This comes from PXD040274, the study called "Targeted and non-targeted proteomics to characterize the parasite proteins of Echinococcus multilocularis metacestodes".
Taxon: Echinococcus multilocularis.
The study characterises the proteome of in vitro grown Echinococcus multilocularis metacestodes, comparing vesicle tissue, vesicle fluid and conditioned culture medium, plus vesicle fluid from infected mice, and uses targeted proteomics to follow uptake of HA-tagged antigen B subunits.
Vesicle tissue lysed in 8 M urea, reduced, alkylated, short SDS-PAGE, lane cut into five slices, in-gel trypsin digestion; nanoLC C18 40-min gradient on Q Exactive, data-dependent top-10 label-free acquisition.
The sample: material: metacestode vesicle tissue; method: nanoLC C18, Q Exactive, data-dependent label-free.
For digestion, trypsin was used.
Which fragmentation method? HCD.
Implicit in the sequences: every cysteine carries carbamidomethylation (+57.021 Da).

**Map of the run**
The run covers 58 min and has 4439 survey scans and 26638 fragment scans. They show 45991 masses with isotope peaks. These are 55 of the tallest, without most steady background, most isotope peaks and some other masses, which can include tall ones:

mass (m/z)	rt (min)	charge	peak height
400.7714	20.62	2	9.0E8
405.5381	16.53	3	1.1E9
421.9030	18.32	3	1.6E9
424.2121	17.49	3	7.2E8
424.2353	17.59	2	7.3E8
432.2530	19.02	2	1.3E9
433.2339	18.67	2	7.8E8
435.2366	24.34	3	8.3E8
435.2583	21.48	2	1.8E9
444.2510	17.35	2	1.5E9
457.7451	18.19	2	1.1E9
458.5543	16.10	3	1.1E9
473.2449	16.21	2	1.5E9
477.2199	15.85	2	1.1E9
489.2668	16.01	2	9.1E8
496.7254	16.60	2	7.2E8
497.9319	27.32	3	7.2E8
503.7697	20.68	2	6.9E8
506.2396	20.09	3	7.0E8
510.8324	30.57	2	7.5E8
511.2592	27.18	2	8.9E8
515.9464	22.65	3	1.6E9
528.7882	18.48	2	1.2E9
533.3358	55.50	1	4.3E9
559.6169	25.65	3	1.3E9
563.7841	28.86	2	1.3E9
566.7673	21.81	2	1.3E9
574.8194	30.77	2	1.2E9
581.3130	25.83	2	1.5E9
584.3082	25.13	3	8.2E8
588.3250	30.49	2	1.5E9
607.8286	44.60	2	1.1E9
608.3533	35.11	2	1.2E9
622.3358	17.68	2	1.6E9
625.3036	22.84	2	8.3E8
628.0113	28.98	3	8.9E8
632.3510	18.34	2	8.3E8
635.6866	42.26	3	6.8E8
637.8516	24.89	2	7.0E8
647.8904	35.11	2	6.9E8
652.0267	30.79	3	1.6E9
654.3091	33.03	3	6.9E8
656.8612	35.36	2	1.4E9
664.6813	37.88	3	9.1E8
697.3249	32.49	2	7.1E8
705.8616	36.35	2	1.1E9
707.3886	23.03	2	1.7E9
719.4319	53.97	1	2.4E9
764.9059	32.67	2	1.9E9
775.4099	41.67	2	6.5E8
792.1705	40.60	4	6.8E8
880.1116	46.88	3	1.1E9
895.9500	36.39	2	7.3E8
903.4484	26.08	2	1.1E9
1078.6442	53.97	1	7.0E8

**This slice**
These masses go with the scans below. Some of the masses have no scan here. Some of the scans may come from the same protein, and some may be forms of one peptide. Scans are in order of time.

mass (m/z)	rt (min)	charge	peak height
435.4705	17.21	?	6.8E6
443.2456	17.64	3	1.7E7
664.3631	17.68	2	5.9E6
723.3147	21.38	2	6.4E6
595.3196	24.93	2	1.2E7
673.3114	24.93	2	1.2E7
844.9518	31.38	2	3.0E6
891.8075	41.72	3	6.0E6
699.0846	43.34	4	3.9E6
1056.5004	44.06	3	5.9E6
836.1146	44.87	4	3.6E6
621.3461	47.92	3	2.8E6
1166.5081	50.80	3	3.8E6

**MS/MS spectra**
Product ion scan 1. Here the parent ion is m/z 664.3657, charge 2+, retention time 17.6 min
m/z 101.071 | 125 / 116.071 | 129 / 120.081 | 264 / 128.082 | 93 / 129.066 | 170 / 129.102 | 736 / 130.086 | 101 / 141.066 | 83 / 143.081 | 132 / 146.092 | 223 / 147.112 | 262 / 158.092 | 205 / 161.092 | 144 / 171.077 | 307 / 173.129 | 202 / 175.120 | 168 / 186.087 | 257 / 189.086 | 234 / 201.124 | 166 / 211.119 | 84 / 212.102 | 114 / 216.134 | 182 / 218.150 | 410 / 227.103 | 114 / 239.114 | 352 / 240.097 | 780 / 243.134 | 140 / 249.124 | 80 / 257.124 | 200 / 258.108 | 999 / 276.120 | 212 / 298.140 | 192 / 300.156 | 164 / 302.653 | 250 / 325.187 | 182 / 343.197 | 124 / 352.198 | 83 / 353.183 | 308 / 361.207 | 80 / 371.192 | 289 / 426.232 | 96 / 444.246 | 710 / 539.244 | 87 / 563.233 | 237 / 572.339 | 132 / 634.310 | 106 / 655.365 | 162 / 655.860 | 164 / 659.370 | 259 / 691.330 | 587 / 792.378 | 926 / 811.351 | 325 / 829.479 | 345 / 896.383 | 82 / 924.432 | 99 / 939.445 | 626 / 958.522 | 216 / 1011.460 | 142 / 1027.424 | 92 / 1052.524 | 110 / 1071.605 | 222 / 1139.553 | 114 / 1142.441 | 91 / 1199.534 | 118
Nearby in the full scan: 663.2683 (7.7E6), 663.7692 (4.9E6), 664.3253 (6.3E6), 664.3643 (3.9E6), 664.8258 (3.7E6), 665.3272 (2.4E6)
Interpreted peaks: y1 (147.112), y2 (218.150), y4 (444.246), y5 (572.339), y6 (659.370), y8 (829.479), y9 (958.522), y10 (1071.605), b2 (257.124), y1-H2O (129.102), y1-NH3 (130.086), y2-NH3 (201.124), y4-H2O (426.232), b2-H2O (239.114), b2-NH3 (240.097), b3-H2O (352.198), b3-NH3 (353.183), b5-NH3 (539.244), a1 (101.071), precursor-H2O^2 (655.365), internal PEA (298.140), internal LEG (300.156), internal QLE (371.192)
Suggested sequence: QQLEGLSKPEAK - 99%
From: Expressed conserved protein (EmuJ_000573000, A0A068Y567)

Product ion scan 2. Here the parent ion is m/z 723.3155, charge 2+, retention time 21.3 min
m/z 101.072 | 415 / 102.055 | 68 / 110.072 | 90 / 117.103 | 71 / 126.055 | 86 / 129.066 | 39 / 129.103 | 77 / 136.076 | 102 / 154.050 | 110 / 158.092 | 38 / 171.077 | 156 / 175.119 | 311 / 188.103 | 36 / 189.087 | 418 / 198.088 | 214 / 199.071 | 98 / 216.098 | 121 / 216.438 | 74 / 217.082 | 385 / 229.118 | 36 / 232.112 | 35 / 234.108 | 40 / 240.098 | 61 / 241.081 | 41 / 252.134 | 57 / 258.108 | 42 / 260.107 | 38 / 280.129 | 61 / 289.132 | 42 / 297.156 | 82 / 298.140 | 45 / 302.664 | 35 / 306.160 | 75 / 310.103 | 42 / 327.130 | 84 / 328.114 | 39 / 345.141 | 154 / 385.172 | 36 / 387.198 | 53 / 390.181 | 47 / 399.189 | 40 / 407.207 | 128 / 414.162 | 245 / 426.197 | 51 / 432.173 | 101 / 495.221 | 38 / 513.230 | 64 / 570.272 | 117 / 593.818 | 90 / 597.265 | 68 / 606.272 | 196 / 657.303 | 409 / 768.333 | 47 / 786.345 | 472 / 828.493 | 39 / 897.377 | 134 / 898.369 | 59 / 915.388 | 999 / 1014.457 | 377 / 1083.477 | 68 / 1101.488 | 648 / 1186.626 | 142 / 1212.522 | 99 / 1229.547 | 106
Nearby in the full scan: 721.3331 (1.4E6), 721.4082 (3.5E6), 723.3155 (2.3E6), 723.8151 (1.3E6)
Interpreted peaks: y1 (175.119), y2 (306.160), y3 (407.207), y4 (570.272), y5 (657.303), y6 (786.345), y7 (915.388), y8 (1014.457), y9 (1101.488), y10 (1229.547), b2 (217.082), b3 (345.141), b4 (432.173), y1-NH3 (158.092), y2-NH3 (289.132), y3-NH3 (390.181), y6-H2O (768.333), y7-H2O (897.377), y7-NH3 (898.369), y9-H2O (1083.477), y10-NH3 (1212.522), y10-H2O^2 (606.272), b2-H2O (199.071), b3-H2O (327.130), b3-NH3 (328.114), b4-H2O (414.162), b5-H2O (513.230), a2 (189.087), internal QS-CO (188.103), internal QS-H2O (198.088), internal QS (216.098), internal VE (229.118), internal EQ-H2O (240.098), internal EQ (258.108), imm(Q) (101.072), imm(E) (102.055), imm(Y) (136.076)
Suggested sequence: SEQSVEESYTMR - 99%
From: Expressed conserved protein (EmuJ_000573000, A0A068Y567)

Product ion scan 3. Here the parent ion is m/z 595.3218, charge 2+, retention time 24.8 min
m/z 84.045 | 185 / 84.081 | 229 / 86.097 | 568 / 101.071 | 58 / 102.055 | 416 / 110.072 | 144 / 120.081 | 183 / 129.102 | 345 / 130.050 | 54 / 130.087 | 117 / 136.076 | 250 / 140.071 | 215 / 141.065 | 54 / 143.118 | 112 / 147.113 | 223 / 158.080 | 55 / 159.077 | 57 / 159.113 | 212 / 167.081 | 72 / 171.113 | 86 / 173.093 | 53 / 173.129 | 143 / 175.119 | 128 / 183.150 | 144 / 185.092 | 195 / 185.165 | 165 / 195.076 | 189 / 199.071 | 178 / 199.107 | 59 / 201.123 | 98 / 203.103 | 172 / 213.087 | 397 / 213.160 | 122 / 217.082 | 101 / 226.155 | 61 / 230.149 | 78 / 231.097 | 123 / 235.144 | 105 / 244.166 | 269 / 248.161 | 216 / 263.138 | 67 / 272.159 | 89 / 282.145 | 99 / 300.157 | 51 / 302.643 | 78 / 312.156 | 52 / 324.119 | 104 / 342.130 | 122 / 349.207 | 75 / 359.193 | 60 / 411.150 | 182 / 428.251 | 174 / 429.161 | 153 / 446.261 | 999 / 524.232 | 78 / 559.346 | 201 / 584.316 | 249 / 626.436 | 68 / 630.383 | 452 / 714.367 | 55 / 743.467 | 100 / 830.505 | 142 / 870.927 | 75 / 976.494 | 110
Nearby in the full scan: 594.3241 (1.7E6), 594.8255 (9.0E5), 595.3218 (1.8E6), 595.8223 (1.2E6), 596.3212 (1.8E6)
Interpreted peaks: y1 (147.113), y2 (248.161), y3 (349.207), y4 (446.261), y5 (559.346), y6 (630.383), y7 (743.467), y8 (830.505), b2 (231.097), y1-H2O (129.102), y1-NH3 (130.087), y2-H2O (230.149), y4-H2O (428.251), b2-H2O (213.087), b3-H2O (342.130), b4-H2O (429.161), a1 (102.055), a2 (203.103), internal PT-CO (171.113), internal SI-CO (173.129), internal ES-H2O (199.071), internal PT (199.107), internal SI (201.123), internal ES (217.082), internal SIA (272.159), internal PTT-H2O (282.145), internal PTT (300.157), imm(E-H2O) (84.045), imm(K-NH3) (84.081), imm(L/I) (86.097)
Suggested sequence: ETESIALPTTK - 99%
From: Expressed conserved protein (EmuJ_000573000, A0A068Y567)

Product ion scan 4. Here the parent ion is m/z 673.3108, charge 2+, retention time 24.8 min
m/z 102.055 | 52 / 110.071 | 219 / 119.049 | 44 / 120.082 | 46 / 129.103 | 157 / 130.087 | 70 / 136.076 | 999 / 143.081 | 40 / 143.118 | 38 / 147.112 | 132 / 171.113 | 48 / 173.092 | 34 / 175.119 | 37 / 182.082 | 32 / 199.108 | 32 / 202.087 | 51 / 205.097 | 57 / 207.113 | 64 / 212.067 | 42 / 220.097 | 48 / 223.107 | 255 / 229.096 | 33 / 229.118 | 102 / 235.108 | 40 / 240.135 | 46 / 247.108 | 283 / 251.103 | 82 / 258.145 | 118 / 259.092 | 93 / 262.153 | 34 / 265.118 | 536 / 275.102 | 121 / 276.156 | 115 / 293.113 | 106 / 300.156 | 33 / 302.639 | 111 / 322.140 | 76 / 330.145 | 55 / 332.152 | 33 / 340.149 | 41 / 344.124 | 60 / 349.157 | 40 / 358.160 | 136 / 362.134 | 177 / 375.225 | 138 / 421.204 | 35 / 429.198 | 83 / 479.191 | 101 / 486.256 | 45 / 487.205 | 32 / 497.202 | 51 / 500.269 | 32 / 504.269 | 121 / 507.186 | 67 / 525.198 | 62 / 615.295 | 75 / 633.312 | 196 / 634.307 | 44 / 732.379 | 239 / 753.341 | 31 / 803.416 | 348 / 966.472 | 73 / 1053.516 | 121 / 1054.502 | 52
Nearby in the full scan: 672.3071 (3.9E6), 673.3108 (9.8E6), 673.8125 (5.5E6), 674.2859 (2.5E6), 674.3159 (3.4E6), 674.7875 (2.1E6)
Interpreted peaks: y1 (147.112), y2 (276.156), y3 (375.225), y4 (504.269), y5 (633.312), y6 (732.379), y7 (803.416), y8 (966.472), y9 (1053.516), b2 (293.113), y1-H2O (129.103), y1-NH3 (130.087), y2-H2O (258.145), y4-H2O (486.256), y5-H2O (615.295), b2-H2O (275.102), b3-H2O (362.134), b4-H2O (525.198), a1 (102.055), a2 (265.118), internal AV-CO (143.118), internal AV (171.113), internal YA-CO (207.113), internal YS-CO (223.107), internal VE (229.118), internal YA (235.108), internal YS (251.103), internal EE (259.092), internal AVE (300.156), internal SYA (322.140), internal VEE-H2O (340.149), internal VEE (358.160), internal AVEE (429.198), internal EEVE (487.205), imm(Y) (136.076)
Suggested sequence: EYSYAVEEVEK - 99%
From: Expressed conserved protein (EmuJ_000573000, A0A068Y567)

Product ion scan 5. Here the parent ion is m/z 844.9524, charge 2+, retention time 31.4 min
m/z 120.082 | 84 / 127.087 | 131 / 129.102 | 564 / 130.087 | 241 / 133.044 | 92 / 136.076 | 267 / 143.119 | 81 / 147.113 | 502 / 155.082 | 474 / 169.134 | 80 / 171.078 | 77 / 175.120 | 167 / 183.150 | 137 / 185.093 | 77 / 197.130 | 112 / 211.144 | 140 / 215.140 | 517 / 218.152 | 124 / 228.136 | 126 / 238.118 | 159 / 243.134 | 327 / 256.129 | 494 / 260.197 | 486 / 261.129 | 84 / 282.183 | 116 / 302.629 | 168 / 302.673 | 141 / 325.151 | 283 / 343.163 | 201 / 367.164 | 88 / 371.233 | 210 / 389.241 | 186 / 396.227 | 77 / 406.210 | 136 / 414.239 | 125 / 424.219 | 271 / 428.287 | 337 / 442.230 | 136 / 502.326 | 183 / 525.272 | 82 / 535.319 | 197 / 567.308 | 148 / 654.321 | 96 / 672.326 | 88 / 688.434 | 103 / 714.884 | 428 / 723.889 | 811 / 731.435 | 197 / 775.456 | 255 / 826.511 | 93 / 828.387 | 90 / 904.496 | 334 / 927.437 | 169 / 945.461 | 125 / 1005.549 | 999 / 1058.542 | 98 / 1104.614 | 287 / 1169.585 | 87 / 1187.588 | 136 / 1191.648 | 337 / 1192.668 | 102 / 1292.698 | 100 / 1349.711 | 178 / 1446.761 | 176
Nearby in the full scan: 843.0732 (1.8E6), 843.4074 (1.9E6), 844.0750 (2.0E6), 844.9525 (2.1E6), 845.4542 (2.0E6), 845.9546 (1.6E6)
Interpreted peaks: y1 (147.113), y2 (260.197), y3 (389.241), y4 (502.326), y7 (775.456), y8 (904.496), y9 (1005.549), y10 (1104.614), y11 (1191.648), y12 (1292.698), y13 (1349.711), y14 (1446.761), y14^2 (723.889), b2 (243.134), b12 (1187.588), y1-H2O (129.102), y1-NH3 (130.087), y3-H2O (371.233), y14-H2O^2 (714.884), a2 (215.140), internal PG-CO (127.087), internal PG (155.082), internal PGT-H2O (238.118), internal PGT (256.129), internal PGTS (343.163), internal PGTSV (442.230)
Suggested sequence: LEPGTSVTESSVIEIK - 99%
From: Expressed conserved protein (EmuJ_000573000, A0A068Y567)

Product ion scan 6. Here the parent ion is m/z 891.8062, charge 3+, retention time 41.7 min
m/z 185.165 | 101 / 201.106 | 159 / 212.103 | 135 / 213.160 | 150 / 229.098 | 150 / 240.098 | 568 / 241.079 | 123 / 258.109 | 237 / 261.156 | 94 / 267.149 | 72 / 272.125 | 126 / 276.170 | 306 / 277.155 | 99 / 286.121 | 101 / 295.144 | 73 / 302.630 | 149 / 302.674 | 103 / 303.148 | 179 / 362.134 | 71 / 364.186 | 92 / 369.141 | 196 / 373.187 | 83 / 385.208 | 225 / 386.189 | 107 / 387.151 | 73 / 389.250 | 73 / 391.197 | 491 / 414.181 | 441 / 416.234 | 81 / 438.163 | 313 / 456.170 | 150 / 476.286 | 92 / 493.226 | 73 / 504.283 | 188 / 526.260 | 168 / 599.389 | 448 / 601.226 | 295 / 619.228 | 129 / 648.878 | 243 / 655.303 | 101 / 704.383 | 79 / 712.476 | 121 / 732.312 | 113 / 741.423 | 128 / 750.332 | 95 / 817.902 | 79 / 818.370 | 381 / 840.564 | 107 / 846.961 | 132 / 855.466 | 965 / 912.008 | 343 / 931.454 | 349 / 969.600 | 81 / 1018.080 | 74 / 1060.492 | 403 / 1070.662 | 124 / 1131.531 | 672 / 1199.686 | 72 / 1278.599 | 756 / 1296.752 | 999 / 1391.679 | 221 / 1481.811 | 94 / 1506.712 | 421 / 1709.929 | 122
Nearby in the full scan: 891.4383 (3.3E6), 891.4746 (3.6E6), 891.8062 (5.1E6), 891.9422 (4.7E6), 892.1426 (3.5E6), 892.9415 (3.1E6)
Interpreted peaks: y3 (389.250), y5 (599.389), y6 (712.476), y7 (840.564), y8 (969.600), y9 (1070.662), y10 (1199.686), y11 (1296.752), y11^2 (648.878), y13 (1481.811), y13^2 (741.423), y15 (1709.929), y15^2 (855.466), y16^2 (912.008), y18^2 (1018.080), b2 (258.109), b3 (387.151), b6 (750.332), y15-NH3^2 (846.961), b2-H2O (240.098), b2-NH3 (241.079), b3-H2O (369.141), b4-H2O (456.170), b5-H2O (619.228), b6-H2O (732.312), internal LV-CO (185.165), internal PM-CO (201.106), internal LV (213.160), internal PM (229.098), internal YL (277.155), internal PMG (286.121), internal SYL (364.186), internal PMGQ (414.181), internal ESYL (493.226)
Suggested sequence: EQESYLVLPMGQPETEKLPITIR as its M+2 isotope - 99%
From: Expressed conserved protein (EmuJ_000573000, A0A068Y567)

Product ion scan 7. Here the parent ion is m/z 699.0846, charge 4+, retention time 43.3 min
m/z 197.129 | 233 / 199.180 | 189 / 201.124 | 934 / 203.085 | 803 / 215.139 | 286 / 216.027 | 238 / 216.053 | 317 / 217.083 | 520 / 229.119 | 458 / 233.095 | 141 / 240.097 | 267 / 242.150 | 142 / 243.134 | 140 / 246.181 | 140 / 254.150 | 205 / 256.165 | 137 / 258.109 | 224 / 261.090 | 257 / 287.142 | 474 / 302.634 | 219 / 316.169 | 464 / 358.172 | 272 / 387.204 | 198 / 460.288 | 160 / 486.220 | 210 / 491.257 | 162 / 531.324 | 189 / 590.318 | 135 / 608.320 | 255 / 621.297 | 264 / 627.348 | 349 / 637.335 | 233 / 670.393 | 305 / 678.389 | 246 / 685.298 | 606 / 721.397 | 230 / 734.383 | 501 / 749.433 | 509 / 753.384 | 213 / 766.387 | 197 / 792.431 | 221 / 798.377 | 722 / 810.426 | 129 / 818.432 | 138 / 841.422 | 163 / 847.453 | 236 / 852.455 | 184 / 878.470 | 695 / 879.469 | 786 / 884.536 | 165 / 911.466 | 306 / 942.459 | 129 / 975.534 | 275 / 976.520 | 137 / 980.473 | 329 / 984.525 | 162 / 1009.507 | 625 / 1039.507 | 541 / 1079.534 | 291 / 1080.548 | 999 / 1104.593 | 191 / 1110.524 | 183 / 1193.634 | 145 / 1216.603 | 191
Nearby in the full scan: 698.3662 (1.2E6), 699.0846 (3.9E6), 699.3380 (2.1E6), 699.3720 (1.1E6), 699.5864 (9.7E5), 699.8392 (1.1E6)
Interpreted peaks: y2 (246.181), y5 (637.335), y6 (766.387), y8 (980.473), y9 (1079.534), y10 (1216.603), y15^2 (879.469), b2 (217.083)
Suggested sequence: TDMETAYSHITDVIHVVDEPMYVK - 90%
From: Expressed conserved protein (EmuJ_000573000, A0A068Y567)

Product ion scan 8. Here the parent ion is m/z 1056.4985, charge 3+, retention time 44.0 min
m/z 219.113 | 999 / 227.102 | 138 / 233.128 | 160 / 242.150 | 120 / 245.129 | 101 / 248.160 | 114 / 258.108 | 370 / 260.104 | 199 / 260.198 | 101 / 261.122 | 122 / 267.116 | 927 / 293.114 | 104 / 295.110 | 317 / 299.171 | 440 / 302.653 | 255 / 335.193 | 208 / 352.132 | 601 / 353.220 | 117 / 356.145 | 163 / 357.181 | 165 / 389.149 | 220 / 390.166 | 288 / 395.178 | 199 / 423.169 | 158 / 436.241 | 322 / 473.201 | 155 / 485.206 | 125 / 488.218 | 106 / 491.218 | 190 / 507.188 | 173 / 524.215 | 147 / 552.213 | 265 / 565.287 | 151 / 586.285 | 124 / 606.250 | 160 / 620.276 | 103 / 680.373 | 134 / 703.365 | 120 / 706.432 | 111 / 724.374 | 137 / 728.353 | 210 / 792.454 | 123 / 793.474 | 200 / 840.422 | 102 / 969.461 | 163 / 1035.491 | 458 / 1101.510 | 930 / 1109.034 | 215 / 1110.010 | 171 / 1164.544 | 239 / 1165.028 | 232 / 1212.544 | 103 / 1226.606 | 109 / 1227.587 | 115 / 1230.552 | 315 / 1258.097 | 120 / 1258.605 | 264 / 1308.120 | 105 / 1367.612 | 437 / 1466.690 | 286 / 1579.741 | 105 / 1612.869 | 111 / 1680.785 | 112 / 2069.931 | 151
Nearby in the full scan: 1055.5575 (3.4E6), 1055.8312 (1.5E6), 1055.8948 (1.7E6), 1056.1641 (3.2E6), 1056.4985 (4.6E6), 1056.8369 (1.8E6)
Interpreted peaks: y2 (248.160), y3 (335.193), y4 (436.241), y5 (565.287), y6 (728.353), y9 (1101.510), y10 (1230.552), y11 (1367.612), y12 (1466.690), y13 (1579.741), y14 (1680.785), y17^2 (1035.491), y18^2 (1109.034), y21^2 (1258.097), b2 (295.110), b3 (352.132), b4 (423.169), b5 (552.213), y10-H2O (1212.544), y19-NH3^2 (1164.544), a2 (267.116), a5 (524.215), internal EP (227.102), internal PY-CO (233.128), internal IQ (242.150), internal FP (245.129), internal GAE (258.108), internal PY (261.122), internal YE (293.114), internal GIQ (299.171), internal MGAE (389.149), internal PYE (390.166), internal PYETIV (703.365), y21^2 isotope (1258.605)
Suggested sequence: YMGAEVGIQFPYETIVHEPFEYETSTK as its M+2 isotope - 90% or YMGAEVGIQ[+0.9840]FPYETIVHEPFEYETSTK as its M+1 isotope - 5%
Deamidation and a 13C precursor both add about 1 Da.
From: Expressed conserved protein (EmuJ_000573000, A0A068Y567)

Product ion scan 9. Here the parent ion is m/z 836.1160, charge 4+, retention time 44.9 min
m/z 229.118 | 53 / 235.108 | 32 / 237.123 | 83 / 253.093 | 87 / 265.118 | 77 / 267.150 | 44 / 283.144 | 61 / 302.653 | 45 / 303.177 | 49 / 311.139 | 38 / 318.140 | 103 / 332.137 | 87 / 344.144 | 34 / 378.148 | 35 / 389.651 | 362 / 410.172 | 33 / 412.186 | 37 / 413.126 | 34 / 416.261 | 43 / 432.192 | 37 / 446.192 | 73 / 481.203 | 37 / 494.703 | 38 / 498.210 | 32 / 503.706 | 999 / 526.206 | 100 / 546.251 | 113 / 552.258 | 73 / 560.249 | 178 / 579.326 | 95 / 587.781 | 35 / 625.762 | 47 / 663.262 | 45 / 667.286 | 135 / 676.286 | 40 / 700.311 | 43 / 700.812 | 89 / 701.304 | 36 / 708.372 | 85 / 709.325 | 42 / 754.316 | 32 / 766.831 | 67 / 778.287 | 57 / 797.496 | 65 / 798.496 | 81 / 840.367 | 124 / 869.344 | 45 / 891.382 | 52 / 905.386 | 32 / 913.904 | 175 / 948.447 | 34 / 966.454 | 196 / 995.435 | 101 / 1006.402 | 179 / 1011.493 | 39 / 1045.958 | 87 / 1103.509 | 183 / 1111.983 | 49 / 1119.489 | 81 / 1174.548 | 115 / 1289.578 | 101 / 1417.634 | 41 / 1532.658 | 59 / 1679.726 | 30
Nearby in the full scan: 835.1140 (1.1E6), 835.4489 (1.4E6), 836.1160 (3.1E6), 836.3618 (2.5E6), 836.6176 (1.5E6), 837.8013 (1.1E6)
Interpreted peaks: y2 (303.177), y3 (416.261), y4 (579.326), y5 (708.372), y7 (966.454), y8 (1103.509), y8^2 (552.258), y9 (1174.548), y9^2 (587.781), y10 (1289.578), y11 (1417.634), y11^2 (709.325), y12 (1532.658), y12^2 (766.831), y13 (1679.726), y13^2 (840.367), y14^2 (913.904), y15^2 (995.435), y16^2 (1045.958), b2 (253.093), b3 (413.126), b4 (526.206), b5 (663.262), b5^2 (332.137), b6 (778.287), b6^2 (389.651), b7 (891.382), b7^2 (446.192), b8 (1006.402), b8^2 (503.706), b9 (1119.489), b9^2 (560.249), b10^2 (625.762), b11^2 (676.286), y7-H2O (948.447), y11-H2O^2 (700.311), y11-NH3^2 (700.812), y14-NH3^2 (905.386), b8-H2O^2 (494.703), b11-H2O^2 (667.286), a4 (498.210), internal DL (229.118), internal TY-CO (237.123), internal TY (265.118), internal YF-CO (283.144), internal YF (311.139), internal DLD (344.144), internal FFD (410.172), internal TYF (412.186), internal HDLD (481.203)
Suggested sequence: HDCLHDLDIMTYFFDQDAHEEEYLQR as its M+1 isotope - 99%
From: Expressed conserved protein (EmuJ_000573000, A0A068Y567)

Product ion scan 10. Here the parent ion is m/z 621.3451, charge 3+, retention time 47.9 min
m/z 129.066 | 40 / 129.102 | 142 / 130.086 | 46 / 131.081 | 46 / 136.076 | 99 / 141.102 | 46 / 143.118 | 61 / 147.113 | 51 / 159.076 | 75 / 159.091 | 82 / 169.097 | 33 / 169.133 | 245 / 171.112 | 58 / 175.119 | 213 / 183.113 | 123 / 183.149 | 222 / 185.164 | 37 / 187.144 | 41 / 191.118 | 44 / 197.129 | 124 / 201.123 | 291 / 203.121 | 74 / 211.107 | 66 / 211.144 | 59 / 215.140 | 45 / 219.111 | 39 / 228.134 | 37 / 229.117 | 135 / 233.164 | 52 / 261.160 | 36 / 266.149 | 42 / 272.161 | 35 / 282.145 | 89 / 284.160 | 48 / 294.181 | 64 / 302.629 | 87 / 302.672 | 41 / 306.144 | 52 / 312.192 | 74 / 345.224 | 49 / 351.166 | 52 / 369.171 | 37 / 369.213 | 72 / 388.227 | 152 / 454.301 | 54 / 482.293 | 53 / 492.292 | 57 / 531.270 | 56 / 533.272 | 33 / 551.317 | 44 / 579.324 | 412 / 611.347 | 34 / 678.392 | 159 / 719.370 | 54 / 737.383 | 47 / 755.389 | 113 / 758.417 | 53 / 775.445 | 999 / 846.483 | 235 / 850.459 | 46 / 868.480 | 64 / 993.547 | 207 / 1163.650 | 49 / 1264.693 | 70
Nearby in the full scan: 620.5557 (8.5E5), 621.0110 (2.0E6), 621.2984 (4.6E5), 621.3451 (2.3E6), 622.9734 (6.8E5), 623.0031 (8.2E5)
Interpreted peaks: y1 (175.119), y3 (345.224), y4 (492.292), y5 (579.324), y6 (678.392), y7 (775.445), y7^2 (388.227), y8 (846.483), y9 (993.547), y11 (1163.650), y12 (1264.693), b2 (229.117), b8 (755.389), b9 (868.480), y7-NH3 (758.417), b2-H2O (211.107), b3-H2O (282.145), b4-H2O (369.171), b8-H2O (737.383), b9-H2O (850.459), a2 (201.123), a3 (272.161), internal AS-CO (131.081), internal AP-CO (141.102), internal VA-CO (143.118), internal AS (159.076), internal AP (169.097), internal PV-CO (169.133), internal VA (171.112), internal PI-CO (183.149), internal IT-CO (187.144), internal FA-CO (191.118), internal PV (197.129), internal PI (211.144), internal IT (215.140), internal FA (219.111), internal LF-CO (233.164), internal LF (261.160), internal PVS-H2O (266.149), internal PVS (284.160), internal PIT-H2O (294.181), internal SFA (306.144), internal PIT (312.192), internal ASPI (369.213), internal PITGL (482.293)
Suggested sequence: EVASPITGLFAPVSFAVR as its M+1 isotope - 99%
From: Expressed conserved protein (EmuJ_000573000, A0A068Y567)

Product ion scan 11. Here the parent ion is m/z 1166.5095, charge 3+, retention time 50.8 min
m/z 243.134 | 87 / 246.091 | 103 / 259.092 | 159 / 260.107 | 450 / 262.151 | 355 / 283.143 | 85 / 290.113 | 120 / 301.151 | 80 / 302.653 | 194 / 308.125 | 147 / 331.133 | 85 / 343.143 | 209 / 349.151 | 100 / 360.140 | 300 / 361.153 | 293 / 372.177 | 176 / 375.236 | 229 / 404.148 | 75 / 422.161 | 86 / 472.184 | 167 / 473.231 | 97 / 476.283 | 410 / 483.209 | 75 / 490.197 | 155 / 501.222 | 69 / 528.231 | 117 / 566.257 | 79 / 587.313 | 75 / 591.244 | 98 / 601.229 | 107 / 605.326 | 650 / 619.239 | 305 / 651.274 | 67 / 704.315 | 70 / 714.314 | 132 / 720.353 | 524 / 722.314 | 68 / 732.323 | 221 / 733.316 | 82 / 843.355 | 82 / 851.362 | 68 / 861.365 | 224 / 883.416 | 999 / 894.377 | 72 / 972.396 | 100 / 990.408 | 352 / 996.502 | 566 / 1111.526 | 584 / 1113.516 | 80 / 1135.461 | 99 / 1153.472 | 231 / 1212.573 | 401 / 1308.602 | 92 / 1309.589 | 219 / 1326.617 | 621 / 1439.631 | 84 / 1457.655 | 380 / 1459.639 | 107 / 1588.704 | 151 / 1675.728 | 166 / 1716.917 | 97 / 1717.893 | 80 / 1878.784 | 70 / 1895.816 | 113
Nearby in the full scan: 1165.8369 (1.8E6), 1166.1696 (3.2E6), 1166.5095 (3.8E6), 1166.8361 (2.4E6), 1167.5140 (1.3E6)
Interpreted peaks: y2 (262.151), y3 (375.236), y4 (476.283), y5 (605.326), y6 (720.353), y7 (883.416), y8 (996.502), y9 (1111.526), y10 (1212.573), y11 (1326.617), y12 (1457.655), y13 (1588.704), y14 (1675.728), y16 (1895.816), b2 (260.107), b3 (361.153), b4 (490.197), b5 (619.239), b6 (732.323), b7 (861.365), b8 (990.408), b9 (1153.472), y5-H2O (587.313), y11-H2O (1308.602), y11-NH3 (1309.589), y16-NH3 (1878.784), b3-H2O (343.143), b4-H2O (472.184), b5-H2O (601.229), b6-H2O (714.314), b7-H2O (843.355), b8-H2O (972.396), b9-H2O (1135.461), a5 (591.244), internal EL (243.134), internal MN (246.091), internal EE (259.092), internal GYS-H2O (290.113), internal SNV (301.151), internal GYS (308.125), internal FSN (349.151), internal TEE (360.140), internal EEL (372.177), internal EELE (501.222)
Suggested sequence: CVTEELEEYFSNVGYSMMNTDIYDETLSR as its M+2 isotope - 95%
From: Expressed conserved protein (EmuJ_000573000, A0A068Y567)

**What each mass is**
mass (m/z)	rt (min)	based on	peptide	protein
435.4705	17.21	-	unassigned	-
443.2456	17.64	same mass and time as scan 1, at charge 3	QQLEGLSKPEAK	Expressed conserved protein (A0A068Y567)
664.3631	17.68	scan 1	QQLEGLSKPEAK	Expressed conserved protein (A0A068Y567)
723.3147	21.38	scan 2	SEQSVEESYTMR	Expressed conserved protein (A0A068Y567)
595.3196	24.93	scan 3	ETESIALPTTK	Expressed conserved protein (A0A068Y567)
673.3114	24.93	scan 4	EYSYAVEEVEK	Expressed conserved protein (A0A068Y567)
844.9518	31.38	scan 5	LEPGTSVTESSVIEIK	Expressed conserved protein (A0A068Y567)
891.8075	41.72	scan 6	EQESYLVLPMGQPETEKLPITIR as its M+2 isotope	Expressed conserved protein (A0A068Y567)
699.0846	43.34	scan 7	TDMETAYSHITDVIHVVDEPMYVK	Expressed conserved protein (A0A068Y567)
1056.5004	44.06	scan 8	YMGAEVGIQFPYETIVHEPFEYETSTK as its M+2 isotope	Expressed conserved protein (A0A068Y567)
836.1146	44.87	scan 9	HDCLHDLDIMTYFFDQDAHEEEYLQR as its M+1 isotope	Expressed conserved protein (A0A068Y567)
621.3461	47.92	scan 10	EVASPITGLFAPVSFAVR as its M+1 isotope	Expressed conserved protein (A0A068Y567)
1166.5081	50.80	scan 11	CVTEELEEYFSNVGYSMMNTDIYDETLSR as its M+2 isotope	Expressed conserved protein (A0A068Y567)

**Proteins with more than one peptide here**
- Scans 1, 2, 3, 4, 5, 6, 7, 8, 9, 10 and 11: 11 peptides of Expressed conserved protein (EmuJ_000573000, A0A068Y567). These scans cover residues 2493-2521, 2526-2575, 2583-2593, 2601-2616, 2655-2678, 2702-2713, 2717-2765 and 2790-2807 of its 3245 residues.